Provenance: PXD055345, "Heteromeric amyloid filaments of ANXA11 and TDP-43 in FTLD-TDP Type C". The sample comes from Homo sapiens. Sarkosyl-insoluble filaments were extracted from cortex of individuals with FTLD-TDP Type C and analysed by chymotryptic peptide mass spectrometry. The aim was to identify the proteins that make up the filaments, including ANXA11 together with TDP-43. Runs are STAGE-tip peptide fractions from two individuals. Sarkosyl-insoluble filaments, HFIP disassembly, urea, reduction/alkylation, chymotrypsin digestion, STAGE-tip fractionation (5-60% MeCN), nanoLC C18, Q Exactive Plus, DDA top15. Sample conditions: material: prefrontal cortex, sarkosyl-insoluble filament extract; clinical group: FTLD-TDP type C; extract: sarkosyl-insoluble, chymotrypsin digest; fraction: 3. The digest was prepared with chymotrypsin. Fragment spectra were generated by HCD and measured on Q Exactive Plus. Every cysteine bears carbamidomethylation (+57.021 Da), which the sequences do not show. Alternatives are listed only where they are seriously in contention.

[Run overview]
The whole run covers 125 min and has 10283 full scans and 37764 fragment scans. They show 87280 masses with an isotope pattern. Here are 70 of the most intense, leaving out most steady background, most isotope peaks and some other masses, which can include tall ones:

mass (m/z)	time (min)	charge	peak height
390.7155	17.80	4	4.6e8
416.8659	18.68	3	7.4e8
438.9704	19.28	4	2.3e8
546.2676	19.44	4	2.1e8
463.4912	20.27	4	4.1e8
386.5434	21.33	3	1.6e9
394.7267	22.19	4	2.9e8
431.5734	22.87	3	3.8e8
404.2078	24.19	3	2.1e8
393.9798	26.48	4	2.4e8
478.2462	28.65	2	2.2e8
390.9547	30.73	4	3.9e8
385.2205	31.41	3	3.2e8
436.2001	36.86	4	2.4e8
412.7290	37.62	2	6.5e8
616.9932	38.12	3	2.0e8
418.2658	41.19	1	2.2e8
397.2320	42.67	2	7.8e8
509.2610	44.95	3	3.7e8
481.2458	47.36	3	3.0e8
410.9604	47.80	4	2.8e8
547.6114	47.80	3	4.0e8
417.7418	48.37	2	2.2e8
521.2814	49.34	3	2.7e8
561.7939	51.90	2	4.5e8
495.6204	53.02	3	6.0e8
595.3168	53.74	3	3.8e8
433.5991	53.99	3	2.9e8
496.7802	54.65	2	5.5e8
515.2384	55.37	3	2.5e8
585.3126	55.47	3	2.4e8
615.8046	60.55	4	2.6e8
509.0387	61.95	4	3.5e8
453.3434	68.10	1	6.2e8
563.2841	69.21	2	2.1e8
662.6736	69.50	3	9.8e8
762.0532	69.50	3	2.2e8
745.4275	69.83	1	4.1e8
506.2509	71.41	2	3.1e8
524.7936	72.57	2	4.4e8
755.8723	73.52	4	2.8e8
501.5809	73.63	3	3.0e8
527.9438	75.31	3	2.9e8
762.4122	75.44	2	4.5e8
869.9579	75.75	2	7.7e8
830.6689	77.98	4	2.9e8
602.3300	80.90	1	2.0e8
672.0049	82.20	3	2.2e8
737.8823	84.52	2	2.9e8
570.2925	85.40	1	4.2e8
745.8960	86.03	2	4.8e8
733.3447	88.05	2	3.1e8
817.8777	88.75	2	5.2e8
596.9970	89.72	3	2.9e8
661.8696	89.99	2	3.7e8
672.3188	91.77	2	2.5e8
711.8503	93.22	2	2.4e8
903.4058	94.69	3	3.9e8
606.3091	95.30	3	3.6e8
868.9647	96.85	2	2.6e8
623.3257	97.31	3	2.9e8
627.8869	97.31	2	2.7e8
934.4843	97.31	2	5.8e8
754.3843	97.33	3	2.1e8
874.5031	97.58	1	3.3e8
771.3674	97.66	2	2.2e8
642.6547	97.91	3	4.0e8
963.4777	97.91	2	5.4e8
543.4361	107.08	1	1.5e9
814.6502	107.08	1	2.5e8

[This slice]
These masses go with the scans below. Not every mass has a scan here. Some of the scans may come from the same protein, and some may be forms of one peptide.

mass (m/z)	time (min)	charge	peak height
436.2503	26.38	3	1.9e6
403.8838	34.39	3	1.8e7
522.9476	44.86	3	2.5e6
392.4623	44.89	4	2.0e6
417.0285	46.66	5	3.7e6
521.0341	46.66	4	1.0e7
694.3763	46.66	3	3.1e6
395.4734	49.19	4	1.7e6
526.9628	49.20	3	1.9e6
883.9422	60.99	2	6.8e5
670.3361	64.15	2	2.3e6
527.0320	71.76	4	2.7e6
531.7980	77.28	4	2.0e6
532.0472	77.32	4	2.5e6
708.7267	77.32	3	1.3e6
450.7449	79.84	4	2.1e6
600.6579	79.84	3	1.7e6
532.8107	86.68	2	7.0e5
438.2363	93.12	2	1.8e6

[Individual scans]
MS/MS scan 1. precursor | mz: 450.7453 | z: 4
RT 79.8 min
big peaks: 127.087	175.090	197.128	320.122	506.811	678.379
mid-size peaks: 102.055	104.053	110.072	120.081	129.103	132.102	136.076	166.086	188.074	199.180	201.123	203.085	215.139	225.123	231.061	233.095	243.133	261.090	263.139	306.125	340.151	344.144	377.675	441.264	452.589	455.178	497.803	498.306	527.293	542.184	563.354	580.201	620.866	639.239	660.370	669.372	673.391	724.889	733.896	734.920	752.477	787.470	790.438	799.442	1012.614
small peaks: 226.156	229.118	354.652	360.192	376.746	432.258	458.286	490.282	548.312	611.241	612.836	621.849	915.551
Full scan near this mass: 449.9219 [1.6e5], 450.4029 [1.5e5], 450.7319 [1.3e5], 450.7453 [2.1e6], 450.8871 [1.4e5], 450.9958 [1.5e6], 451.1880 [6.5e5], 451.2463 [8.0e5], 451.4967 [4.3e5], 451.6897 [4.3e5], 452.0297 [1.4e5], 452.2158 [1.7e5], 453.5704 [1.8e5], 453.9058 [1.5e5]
Peptide: AMELDDLPKERLKEL
Reliability: 0.99
Source protein: Mitogen-activated protein kinase 3 (MAPK3, P27361)
Identified fragments:
y8(2+): 506.811
a2: 175.090
y11(2+): 678.379
y8: 1012.614
y9(2+): 563.354
y12(2+): 734.920
immonium M: 104.053
y10(2+): 620.866
b2: 203.085
y2-H2O: 243.133
y11-H2O(2+): 669.372
y1: 132.102
internal-LDD: 344.144
y6: 787.470
y8-H2O(2+) iso1: 498.306
y13(2+): 799.442
y8-H2O(2+): 497.803
immonium E: 102.055
internal-PKERLK: 752.477
y11(3+): 452.589
y13-H2O(2+): 790.438
y7(2+): 458.286
y12(3+): 490.282

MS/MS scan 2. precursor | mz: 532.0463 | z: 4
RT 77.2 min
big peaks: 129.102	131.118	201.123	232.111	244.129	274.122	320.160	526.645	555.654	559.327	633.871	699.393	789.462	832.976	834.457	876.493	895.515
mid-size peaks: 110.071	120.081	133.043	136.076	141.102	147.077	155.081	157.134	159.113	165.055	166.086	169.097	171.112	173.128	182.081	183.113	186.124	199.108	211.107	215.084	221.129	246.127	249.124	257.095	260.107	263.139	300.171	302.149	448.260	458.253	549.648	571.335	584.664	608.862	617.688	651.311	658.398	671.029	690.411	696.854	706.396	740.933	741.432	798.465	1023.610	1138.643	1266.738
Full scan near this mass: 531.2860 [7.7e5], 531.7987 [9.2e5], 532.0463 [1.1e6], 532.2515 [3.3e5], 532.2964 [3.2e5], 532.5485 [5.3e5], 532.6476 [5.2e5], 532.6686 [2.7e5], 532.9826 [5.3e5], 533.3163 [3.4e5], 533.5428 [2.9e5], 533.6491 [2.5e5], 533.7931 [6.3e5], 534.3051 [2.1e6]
Peptide: LCVSSPTIKDKPVQIRPW via the M+1 peak
Reliability: 0.99
Source protein: Cytoplasmic polyadenylation element-binding protein 3 (CPEB3, Q8NE35) (or a close relative)
Identified fragments:
y15(2+): 876.493
y13(3+): 526.645
y13(2+): 789.462
y7: 895.515
b2: 274.122
y14(3+): 555.654
y5: 699.393
y14(2+): 832.976
y10(2+): 633.871
y11(2+): 690.411
y15(3+): 584.664
y16(3+): 617.688
a2: 246.127
immonium C(cam): 133.043
y4: 571.335
y7(2+): 448.260
y12(2+) iso1: 741.432
y8: 1023.610
y9: 1138.643
y12(2+): 740.933
y2: 302.149
y6: 798.465
y3: 458.253
y17(3+): 671.029
y10: 1266.738

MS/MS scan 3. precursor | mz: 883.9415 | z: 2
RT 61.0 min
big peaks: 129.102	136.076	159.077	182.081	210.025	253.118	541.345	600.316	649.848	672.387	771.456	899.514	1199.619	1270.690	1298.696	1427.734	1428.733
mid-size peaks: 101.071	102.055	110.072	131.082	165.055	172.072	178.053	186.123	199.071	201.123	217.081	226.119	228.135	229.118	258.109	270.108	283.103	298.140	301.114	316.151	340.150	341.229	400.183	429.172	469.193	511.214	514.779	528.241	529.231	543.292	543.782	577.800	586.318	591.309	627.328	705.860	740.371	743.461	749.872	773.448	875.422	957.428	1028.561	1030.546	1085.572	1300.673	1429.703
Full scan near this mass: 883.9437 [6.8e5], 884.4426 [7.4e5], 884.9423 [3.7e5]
Peptide: IARTVMVQEGNVESAY
Reliability: 0.99
Source protein: Small ribosomal subunit protein bS21m (MRPS21, P82921)
Identified fragments:
b7: 771.456
y1: 182.081
b12(2+): 649.848
b8: 899.514
b6: 672.387
b11: 1199.619
b12: 1298.696
internal-SA: 159.077
y2: 253.118
a12: 1270.690
b13 iso1: 1428.733
b13: 1427.734
b11(2+): 600.316
immonium Y: 136.076
b5: 541.345
b9: 1028.561
a7: 743.461
b10: 1085.572
y3: 340.150
internal-EGN: 301.114
b9(2+): 514.779
internal-VE: 229.118
internal-SA-CO: 131.082
internal-EGNV: 400.183
internal-ES-H2O: 199.071
prec-NH3(2+): 875.422
y4: 469.193
internal-QE: 258.109
internal-QEGN: 429.172
internal-VES-H2O: 298.140
immonium Q: 101.071
internal-EGN-H2O: 283.103
internal-VQ: 228.135
b3: 341.229
internal-GN: 172.072
b13-NH3(2+): 705.860
immonium E: 102.055
b11-H2O(2+): 591.309
internal-VES: 316.151
b10(2+): 543.292
internal-ES: 217.081
internal-TV: 201.123

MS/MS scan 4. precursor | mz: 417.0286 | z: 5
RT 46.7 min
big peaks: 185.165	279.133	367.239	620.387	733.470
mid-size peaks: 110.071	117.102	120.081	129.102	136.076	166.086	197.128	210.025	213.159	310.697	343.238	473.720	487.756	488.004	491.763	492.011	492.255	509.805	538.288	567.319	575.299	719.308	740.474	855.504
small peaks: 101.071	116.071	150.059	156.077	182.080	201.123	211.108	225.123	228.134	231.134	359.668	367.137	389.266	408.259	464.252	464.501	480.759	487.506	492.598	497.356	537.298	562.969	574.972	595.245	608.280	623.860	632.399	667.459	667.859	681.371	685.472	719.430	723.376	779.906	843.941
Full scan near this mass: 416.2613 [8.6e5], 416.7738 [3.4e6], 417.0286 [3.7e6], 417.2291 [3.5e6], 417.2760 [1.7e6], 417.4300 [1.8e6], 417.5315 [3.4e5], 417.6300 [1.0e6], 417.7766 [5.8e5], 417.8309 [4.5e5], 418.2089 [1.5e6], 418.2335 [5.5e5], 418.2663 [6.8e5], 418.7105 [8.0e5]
Peptide: VQLQHNDIDKRVEVKPY
Reliability: 0.99
Source protein: Cytoplasmic polyadenylation element-binding protein 3 (CPEB3, Q8NE35)
Identified fragments:
y2: 279.133
y8(2+): 509.805
immonium Y: 136.076
y9(2+): 567.319
immonium H: 110.071
y13(3+): 538.288
b2: 228.134
y1: 182.080
immonium Q: 101.071
b13-NH3(2+): 779.906
y10(2+): 623.860
y12(3+): 492.598
y11(2+): 681.371
b2-NH3: 211.108

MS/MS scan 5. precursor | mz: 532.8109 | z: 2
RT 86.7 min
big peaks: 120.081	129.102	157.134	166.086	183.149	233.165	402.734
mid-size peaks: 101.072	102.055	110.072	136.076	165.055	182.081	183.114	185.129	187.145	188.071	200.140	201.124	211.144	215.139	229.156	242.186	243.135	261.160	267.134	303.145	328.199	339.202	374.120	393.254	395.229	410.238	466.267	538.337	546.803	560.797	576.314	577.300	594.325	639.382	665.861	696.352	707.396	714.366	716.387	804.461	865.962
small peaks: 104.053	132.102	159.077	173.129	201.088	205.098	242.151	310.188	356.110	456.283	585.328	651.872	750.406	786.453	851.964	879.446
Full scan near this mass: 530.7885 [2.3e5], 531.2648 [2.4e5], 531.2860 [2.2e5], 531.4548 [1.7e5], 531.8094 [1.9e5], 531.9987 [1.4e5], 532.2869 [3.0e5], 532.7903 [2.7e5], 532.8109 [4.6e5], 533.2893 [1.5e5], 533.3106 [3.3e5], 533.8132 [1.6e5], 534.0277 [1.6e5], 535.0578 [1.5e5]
Peptide: LFPIQAKTF
Reliability: 0.99
Source protein: Nucleolar RNA helicase 2 (DDX21, Q9NR30)
Identified fragments:
immonium F: 120.081
a2: 233.165
y7(2+): 402.734
y1: 166.086
y5: 594.325
y7: 804.461
internal-PIQ: 339.202
internal-PIQAK: 538.337
y4: 466.267
b2: 261.160
y5-H2O: 576.314
internal-PIQA: 410.238
y5-NH3: 577.300
y3: 395.229
internal-PIQAKT: 639.382
y2: 267.134
immonium Q: 101.072
internal-QAK: 328.199
y7-H2O: 786.453

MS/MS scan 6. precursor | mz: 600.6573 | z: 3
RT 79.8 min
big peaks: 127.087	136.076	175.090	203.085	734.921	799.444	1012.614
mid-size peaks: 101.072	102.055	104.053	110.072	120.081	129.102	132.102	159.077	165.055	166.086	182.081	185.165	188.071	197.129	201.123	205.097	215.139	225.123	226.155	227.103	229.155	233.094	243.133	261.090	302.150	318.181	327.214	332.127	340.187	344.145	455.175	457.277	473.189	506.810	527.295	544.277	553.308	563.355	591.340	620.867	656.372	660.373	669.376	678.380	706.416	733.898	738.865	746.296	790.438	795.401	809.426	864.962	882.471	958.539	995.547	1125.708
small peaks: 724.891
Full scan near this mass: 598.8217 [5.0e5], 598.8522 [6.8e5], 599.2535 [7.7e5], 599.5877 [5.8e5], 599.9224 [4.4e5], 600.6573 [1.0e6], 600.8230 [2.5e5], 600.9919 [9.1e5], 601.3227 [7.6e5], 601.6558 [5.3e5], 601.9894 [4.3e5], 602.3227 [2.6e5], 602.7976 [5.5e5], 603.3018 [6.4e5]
The same neutral mass as scan 1, in a different charge state and at about the same time. Shared peaks include scan 1's y1, y8, y8(2+), y9(2+), y10(2+), y11(2+), y12(2+) and y13(2+).
Peptide: AMELDDLPKERLKEL
Reliability: 0.99
Source protein: Mitogen-activated protein kinase 3 (MAPK3, P27361)
Identified fragments:
a2: 175.090
y13(2+): 799.444
y12(2+): 734.921
y8: 1012.614
b2: 203.085
y11(2+): 678.380
y13-H2O(2+): 790.438
y8(2+): 506.810
y10(2+): 620.867
y11-H2O(2+): 669.376
y9(2+): 563.355
immonium M: 104.053
y14(2+): 864.962
internal-LDD: 344.145
b3: 332.127
y2-H2O: 243.133
internal-ELDD: 473.189
internal-ME: 261.090
y1: 132.102
immonium E: 102.055
y9: 1125.708
internal-ME-CO: 233.094
internal-PK: 226.155

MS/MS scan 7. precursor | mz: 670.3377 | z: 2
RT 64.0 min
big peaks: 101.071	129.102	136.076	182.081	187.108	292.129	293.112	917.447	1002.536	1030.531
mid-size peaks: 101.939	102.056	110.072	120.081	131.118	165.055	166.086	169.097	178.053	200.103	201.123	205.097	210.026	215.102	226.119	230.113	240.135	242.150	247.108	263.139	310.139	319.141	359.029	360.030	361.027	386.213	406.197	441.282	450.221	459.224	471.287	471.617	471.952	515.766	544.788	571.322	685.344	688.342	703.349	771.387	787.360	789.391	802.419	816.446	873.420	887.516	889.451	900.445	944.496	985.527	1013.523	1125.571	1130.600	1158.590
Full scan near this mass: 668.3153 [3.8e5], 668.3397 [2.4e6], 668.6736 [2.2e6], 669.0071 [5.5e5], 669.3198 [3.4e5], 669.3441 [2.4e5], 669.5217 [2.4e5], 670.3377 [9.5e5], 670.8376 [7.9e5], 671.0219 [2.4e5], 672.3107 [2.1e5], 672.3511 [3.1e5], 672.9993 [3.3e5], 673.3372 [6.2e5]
Peptide: DVGPRYTQLQY
Reliability: 0.99
Source protein: Mitogen-activated protein kinase 3 (MAPK3, P27361)
Identified fragments:
b8: 917.447
b9: 1030.531
a2: 187.108
y2-H2O: 292.129
a9: 1002.536
y2-NH3: 293.112
y1: 182.081
immonium Q: 101.071
immonium Y: 136.076
b2: 215.102
internal-QL: 242.150
b10: 1158.590
a8: 889.451
y2: 310.139
b7: 789.391
b8-H2O(2+): 450.221
b8(2+): 459.224
b7-H2O: 771.387
b5(2+): 263.139
y9: 1125.571
b9(2+): 515.766
internal-TQ: 230.113
a10: 1130.600
b6: 688.342
y3-NH3: 406.197

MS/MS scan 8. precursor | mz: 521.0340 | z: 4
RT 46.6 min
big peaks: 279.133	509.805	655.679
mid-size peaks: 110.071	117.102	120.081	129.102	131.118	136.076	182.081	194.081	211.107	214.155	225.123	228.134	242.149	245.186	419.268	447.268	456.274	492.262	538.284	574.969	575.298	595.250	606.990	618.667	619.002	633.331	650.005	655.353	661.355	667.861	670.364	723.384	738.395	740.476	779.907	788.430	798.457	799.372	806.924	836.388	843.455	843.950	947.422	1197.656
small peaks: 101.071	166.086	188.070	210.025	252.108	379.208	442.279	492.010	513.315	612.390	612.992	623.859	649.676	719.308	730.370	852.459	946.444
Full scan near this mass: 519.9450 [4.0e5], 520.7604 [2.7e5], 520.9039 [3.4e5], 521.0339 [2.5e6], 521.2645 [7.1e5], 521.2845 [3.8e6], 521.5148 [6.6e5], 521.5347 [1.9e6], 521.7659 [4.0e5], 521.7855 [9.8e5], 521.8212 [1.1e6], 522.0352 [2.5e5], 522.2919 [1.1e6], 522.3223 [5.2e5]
The same neutral mass as scan 4, in a different charge state and at about the same time. Recurring here: scan 4's b2, y1, y2, y8(2+), y10(2+) and y13(3+).
Peptide: VQLQHNDIDKRVEVKPY
Reliability: 0.99
Source protein: Cytoplasmic polyadenylation element-binding protein 3 (CPEB3, Q8NE35)
Identified fragments:
y2: 279.133
y8(2+): 509.805
y15(3+) iso1: 619.002
b2: 228.134
y15(3+): 618.667
immonium H: 110.071
immonium Y: 136.076
y13(3+): 538.284
y13(2+): 806.924
b2-NH3: 211.107
internal-QL: 242.149
y12(2+): 738.395
y16(3+): 661.355
y1: 182.081
b13-NH3(2+): 779.907
internal-QL-CO: 214.155
y10(2+): 623.859
immonium Q: 101.071
internal-LQH: 379.208
internal-HN: 252.108
internal-IDKR: 513.315

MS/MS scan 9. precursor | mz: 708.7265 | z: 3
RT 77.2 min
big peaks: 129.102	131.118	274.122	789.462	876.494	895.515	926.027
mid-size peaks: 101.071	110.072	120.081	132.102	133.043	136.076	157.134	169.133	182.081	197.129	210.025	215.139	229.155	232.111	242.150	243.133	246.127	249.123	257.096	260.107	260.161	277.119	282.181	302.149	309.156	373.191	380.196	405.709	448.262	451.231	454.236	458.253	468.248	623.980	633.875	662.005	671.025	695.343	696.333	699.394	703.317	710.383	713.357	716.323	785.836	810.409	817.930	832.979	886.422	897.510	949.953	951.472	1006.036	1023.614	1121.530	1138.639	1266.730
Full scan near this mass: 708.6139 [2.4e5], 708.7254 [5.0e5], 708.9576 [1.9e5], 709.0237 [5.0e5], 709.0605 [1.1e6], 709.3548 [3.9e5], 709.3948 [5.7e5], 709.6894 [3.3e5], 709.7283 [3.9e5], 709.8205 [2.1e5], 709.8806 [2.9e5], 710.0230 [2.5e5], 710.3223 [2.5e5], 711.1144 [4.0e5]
Peptide: LCVSSPTIKDKPVQIRPW
Reliability: 0.99
Source protein: Cytoplasmic polyadenylation element-binding protein 3 (CPEB3, Q8NE35) (or a close relative)
Identified fragments:
y16(2+): 926.027
y15(2+): 876.494
b2: 274.122
y13(2+): 789.462
y7: 895.515
y17(2+): 1006.036
y14(2+): 832.979
internal-CV-CO: 232.111
a2: 246.127
y8: 1023.614
y9: 1138.639
internal-QI: 242.150
y10: 1266.730
y5: 699.394
immonium Q: 101.071
b3: 373.191
internal-CV: 260.107
internal-PV: 197.129
y2: 302.149
y3: 458.253
immonium C(cam): 133.043
y7(2+): 448.262
y10(2+): 633.875
internal-PV-CO: 169.133
internal-TI: 215.139

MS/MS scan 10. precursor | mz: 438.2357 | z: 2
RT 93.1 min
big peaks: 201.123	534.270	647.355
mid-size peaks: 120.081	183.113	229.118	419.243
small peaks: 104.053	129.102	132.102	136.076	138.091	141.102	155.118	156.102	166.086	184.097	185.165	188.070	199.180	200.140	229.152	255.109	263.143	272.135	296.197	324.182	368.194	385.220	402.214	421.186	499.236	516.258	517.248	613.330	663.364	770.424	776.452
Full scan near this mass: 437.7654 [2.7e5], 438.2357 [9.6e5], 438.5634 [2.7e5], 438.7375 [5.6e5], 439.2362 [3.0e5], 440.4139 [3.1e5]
Peptide: DLLDRML
Reliability: 0.99
Source protein: Mitogen-activated protein kinase 3 (MAPK3, P27361)
Identified fragments:
a2: 201.123
y5: 647.355
y4: 534.270
b2: 229.118
y3: 419.243
y1: 132.102
internal-LDR: 385.220
b5: 613.330
immonium M: 104.053
y4-H2O: 516.258
y3-NH3: 402.214
internal-DR: 272.135
y5(2+): 324.182
y4-NH3: 517.248
y2: 263.143

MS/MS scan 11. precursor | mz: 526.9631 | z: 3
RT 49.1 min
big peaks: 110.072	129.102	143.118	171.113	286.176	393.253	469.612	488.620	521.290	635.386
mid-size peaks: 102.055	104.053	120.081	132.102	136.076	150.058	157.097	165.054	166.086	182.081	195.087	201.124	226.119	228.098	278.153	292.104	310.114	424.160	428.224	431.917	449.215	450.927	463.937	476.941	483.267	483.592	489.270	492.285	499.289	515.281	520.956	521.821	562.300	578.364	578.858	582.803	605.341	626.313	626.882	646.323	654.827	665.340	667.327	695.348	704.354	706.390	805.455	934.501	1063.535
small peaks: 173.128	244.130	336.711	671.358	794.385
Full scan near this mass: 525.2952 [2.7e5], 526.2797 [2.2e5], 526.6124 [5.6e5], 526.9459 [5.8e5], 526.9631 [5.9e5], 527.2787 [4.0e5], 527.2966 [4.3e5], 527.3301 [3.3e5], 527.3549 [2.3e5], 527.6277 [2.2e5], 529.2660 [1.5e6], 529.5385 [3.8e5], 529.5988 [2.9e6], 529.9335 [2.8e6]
Peptide: DGHNLKELRERVL
Reliability: 0.99
Source protein: MAP/microtubule affinity-regulating kinase 4 (MARK4, Q96L34)
Identified fragments:
y10(2+): 635.386
y6(2+): 393.253
immonium H: 110.072
y11(3+): 469.612
prec-NH3(3+): 521.290
y12(3+): 488.620
prec-H2O(3+): 520.956
y4-NH3: 499.289
y9(2+): 578.364
b3: 310.114
y8(2+): 521.821
y10-NH3(2+): 626.882
y1: 132.102
b6: 665.340
b4: 424.160
b3-H2O: 292.104
immonium E: 102.055
y5(2+): 336.711
b7: 794.385

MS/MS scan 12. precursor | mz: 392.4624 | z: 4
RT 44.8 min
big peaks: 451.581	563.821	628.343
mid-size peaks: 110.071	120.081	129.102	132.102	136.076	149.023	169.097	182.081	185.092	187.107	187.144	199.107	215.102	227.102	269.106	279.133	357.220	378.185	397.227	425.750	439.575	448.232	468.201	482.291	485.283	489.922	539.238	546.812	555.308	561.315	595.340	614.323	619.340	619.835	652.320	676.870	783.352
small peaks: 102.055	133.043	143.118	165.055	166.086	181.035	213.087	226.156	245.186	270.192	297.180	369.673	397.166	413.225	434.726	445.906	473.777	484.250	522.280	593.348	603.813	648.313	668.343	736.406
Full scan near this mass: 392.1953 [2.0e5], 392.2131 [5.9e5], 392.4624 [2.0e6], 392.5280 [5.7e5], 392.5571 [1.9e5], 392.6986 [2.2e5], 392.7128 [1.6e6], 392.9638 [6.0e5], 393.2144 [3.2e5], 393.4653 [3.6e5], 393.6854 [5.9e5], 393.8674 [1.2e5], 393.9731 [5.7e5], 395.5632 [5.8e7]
Peptide: VDPEYLKERRVY
Reliability: 0.99
Source protein: Beta-arrestin-1 (ARRB1, P49407)
Identified fragments:
y9(2+): 628.343
y10(3+): 451.581
y8(2+): 563.821
immonium Y: 136.076
y7(2+): 482.291
internal-PE-CO: 199.107
a2: 187.107
y9-NH3(2+): 619.835
y9-H2O(2+): 619.340
internal-DP-CO: 185.092
b2: 215.102
internal-PE: 227.102
y10(2+): 676.870
y8-NH3(2+): 555.308
y6(2+): 425.750
y11(3+): 489.922
y1: 182.081
immonium E: 102.055
y4(2+): 297.180
internal-DP: 213.087
y7-NH3(2+): 473.777
y4: 593.348

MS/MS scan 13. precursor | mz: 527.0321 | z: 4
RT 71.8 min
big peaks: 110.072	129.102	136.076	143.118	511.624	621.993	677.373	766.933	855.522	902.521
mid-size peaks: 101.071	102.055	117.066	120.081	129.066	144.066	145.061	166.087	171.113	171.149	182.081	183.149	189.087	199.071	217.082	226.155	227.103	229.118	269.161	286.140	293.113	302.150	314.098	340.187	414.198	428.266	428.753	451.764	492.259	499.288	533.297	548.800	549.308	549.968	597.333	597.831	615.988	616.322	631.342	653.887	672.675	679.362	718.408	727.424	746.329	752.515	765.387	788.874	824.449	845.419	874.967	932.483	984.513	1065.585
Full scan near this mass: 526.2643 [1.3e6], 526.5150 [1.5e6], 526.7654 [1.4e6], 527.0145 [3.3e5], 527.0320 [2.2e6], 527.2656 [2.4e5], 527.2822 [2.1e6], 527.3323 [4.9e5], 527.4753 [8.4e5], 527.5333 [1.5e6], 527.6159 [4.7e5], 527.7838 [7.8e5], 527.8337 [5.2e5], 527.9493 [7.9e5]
Peptide: AGIDTDPELKYPKGAGRVAF
Reliability: 0.99
Source protein: Cytoplasmic polyadenylation element-binding protein 3 (CPEB3, Q8NE35) (or a close relative)
Identified fragments:
y14(2+): 766.933
y14(3+): 511.624
internal-GI-CO: 143.118
immonium Y: 136.076
y7: 677.373
y9: 902.521
y17(3+): 621.993
y12(2+): 653.887
y17(2+): 932.483
internal-DT-H2O: 199.071
internal-DT: 217.082
internal-DT-CO: 189.087
y15(2+): 824.449
internal-PE: 227.103
immonium E: 102.055
a2: 101.071
internal-GI: 171.113
b2: 129.066
y10(2+): 533.297
internal-ID: 229.118
y8(3+): 269.161
y10: 1065.585
y13(2+): 718.408
immonium F: 120.081
y9(2+): 451.764
internal-PEL: 340.187
internal-GID: 286.140
internal-PK: 226.155
y1: 166.087
y15(3+): 549.968
internal-PELKY: 631.342
y16(2+): 874.967

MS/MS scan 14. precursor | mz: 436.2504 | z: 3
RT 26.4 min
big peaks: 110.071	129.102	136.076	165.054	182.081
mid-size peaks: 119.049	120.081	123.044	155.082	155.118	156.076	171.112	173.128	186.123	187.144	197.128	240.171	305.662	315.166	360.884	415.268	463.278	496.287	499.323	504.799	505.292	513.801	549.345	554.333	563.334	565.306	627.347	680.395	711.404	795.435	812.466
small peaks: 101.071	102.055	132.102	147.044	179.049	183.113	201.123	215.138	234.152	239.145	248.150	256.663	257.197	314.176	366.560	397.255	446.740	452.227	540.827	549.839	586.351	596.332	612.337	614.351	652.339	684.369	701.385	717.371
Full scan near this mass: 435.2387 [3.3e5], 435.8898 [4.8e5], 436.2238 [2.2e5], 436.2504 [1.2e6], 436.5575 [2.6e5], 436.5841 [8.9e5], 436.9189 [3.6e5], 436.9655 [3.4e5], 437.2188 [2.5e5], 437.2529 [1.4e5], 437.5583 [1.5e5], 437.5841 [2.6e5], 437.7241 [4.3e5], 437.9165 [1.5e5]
Peptide: KKASPN[Deamidated]GKLTVY
Reliability: 0.98
Source protein: Beta-arrestin-1 (ARRB1, P49407)
Identified fragments:
y1: 182.081
immonium Y: 136.076
b2(2+): 129.102
internal-TV-CO: 173.128
internal-LT-CO: 187.144
b10(2+): 513.801
b4: 415.268
b11(2+): 563.334
internal-LT-H2O: 197.128
b6-NH3(2+): 305.662
y6: 680.395
b8: 812.466
y7: 795.435
b6: 627.347
b10-NH3(2+): 505.292
b11-H2O(2+): 554.333
internal-GK: 186.123
b10-H2O(2+): 504.799
b9(2+): 463.278
b2-NH3: 240.171
internal-TV: 201.123
b2: 257.197
internal-TV-H2O: 183.113
b7: 684.369
b6(2+): 314.176
b5-NH3(2+): 248.150
b4-H2O: 397.255
internal-LT: 215.138
b5(2+): 256.663
y8(2+): 446.740
internal-PN[Deamidated]GKLT: 612.337

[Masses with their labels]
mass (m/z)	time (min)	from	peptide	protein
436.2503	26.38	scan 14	KKASPN[Deamidated]GKLTVY	ARRB1
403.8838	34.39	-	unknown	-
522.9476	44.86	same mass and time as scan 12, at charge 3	VDPEYLKERRVY	ARRB1
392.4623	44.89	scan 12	VDPEYLKERRVY	ARRB1
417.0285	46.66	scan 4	VQLQHNDIDKRVEVKPY	CPEB3
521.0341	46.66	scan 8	VQLQHNDIDKRVEVKPY	CPEB3
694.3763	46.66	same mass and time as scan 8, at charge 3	VQLQHNDIDKRVEVKPY	CPEB3
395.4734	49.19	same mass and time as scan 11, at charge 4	DGHNLKELRERVL	MARK4
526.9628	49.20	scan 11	DGHNLKELRERVL	MARK4
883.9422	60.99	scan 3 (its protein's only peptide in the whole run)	IARTVMVQEGNVESAY	MRPS21 (rests on one peptide)
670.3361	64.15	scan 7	DVGPRYTQLQY	MAPK3
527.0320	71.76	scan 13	AGIDTDPELKYPKGAGRVAF	CPEB3 (or a close relative)
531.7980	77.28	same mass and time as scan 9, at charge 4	LCVSSPTIKDKPVQIRPW	CPEB3 (or a close relative)
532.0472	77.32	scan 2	LCVSSPTIKDKPVQIRPW via the M+1 peak	CPEB3 (or a close relative)
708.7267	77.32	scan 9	LCVSSPTIKDKPVQIRPW	CPEB3 (or a close relative)
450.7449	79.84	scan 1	AMELDDLPKERLKEL	MAPK3
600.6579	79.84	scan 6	AMELDDLPKERLKEL	MAPK3
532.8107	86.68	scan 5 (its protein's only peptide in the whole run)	LFPIQAKTF	DDX21 (rests on one peptide)
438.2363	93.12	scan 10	DLLDRML	MAPK3

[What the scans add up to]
- Scans 1, 6, 7 and 10: 3 peptides of Mitogen-activated protein kinase 3 (MAPK3, P27361). These scans cover residues 37-47, 305-311 and 349-363 of its 379 residues.
- Scans 2, 4, 8, 9 and 13: 3 peptides of Cytoplasmic polyadenylation element-binding protein 3 (CPEB3, Q8NE35). These scans cover residues 513-530, 579-598 and 613-629 of its 698 residues. 2 of the peptides could also come from a close relative.
- Scans 12 and 14: 2 peptides of Beta-arrestin-1 (ARRB1, P49407). These scans cover residues 10-21 and 43-54 of its 418 residues.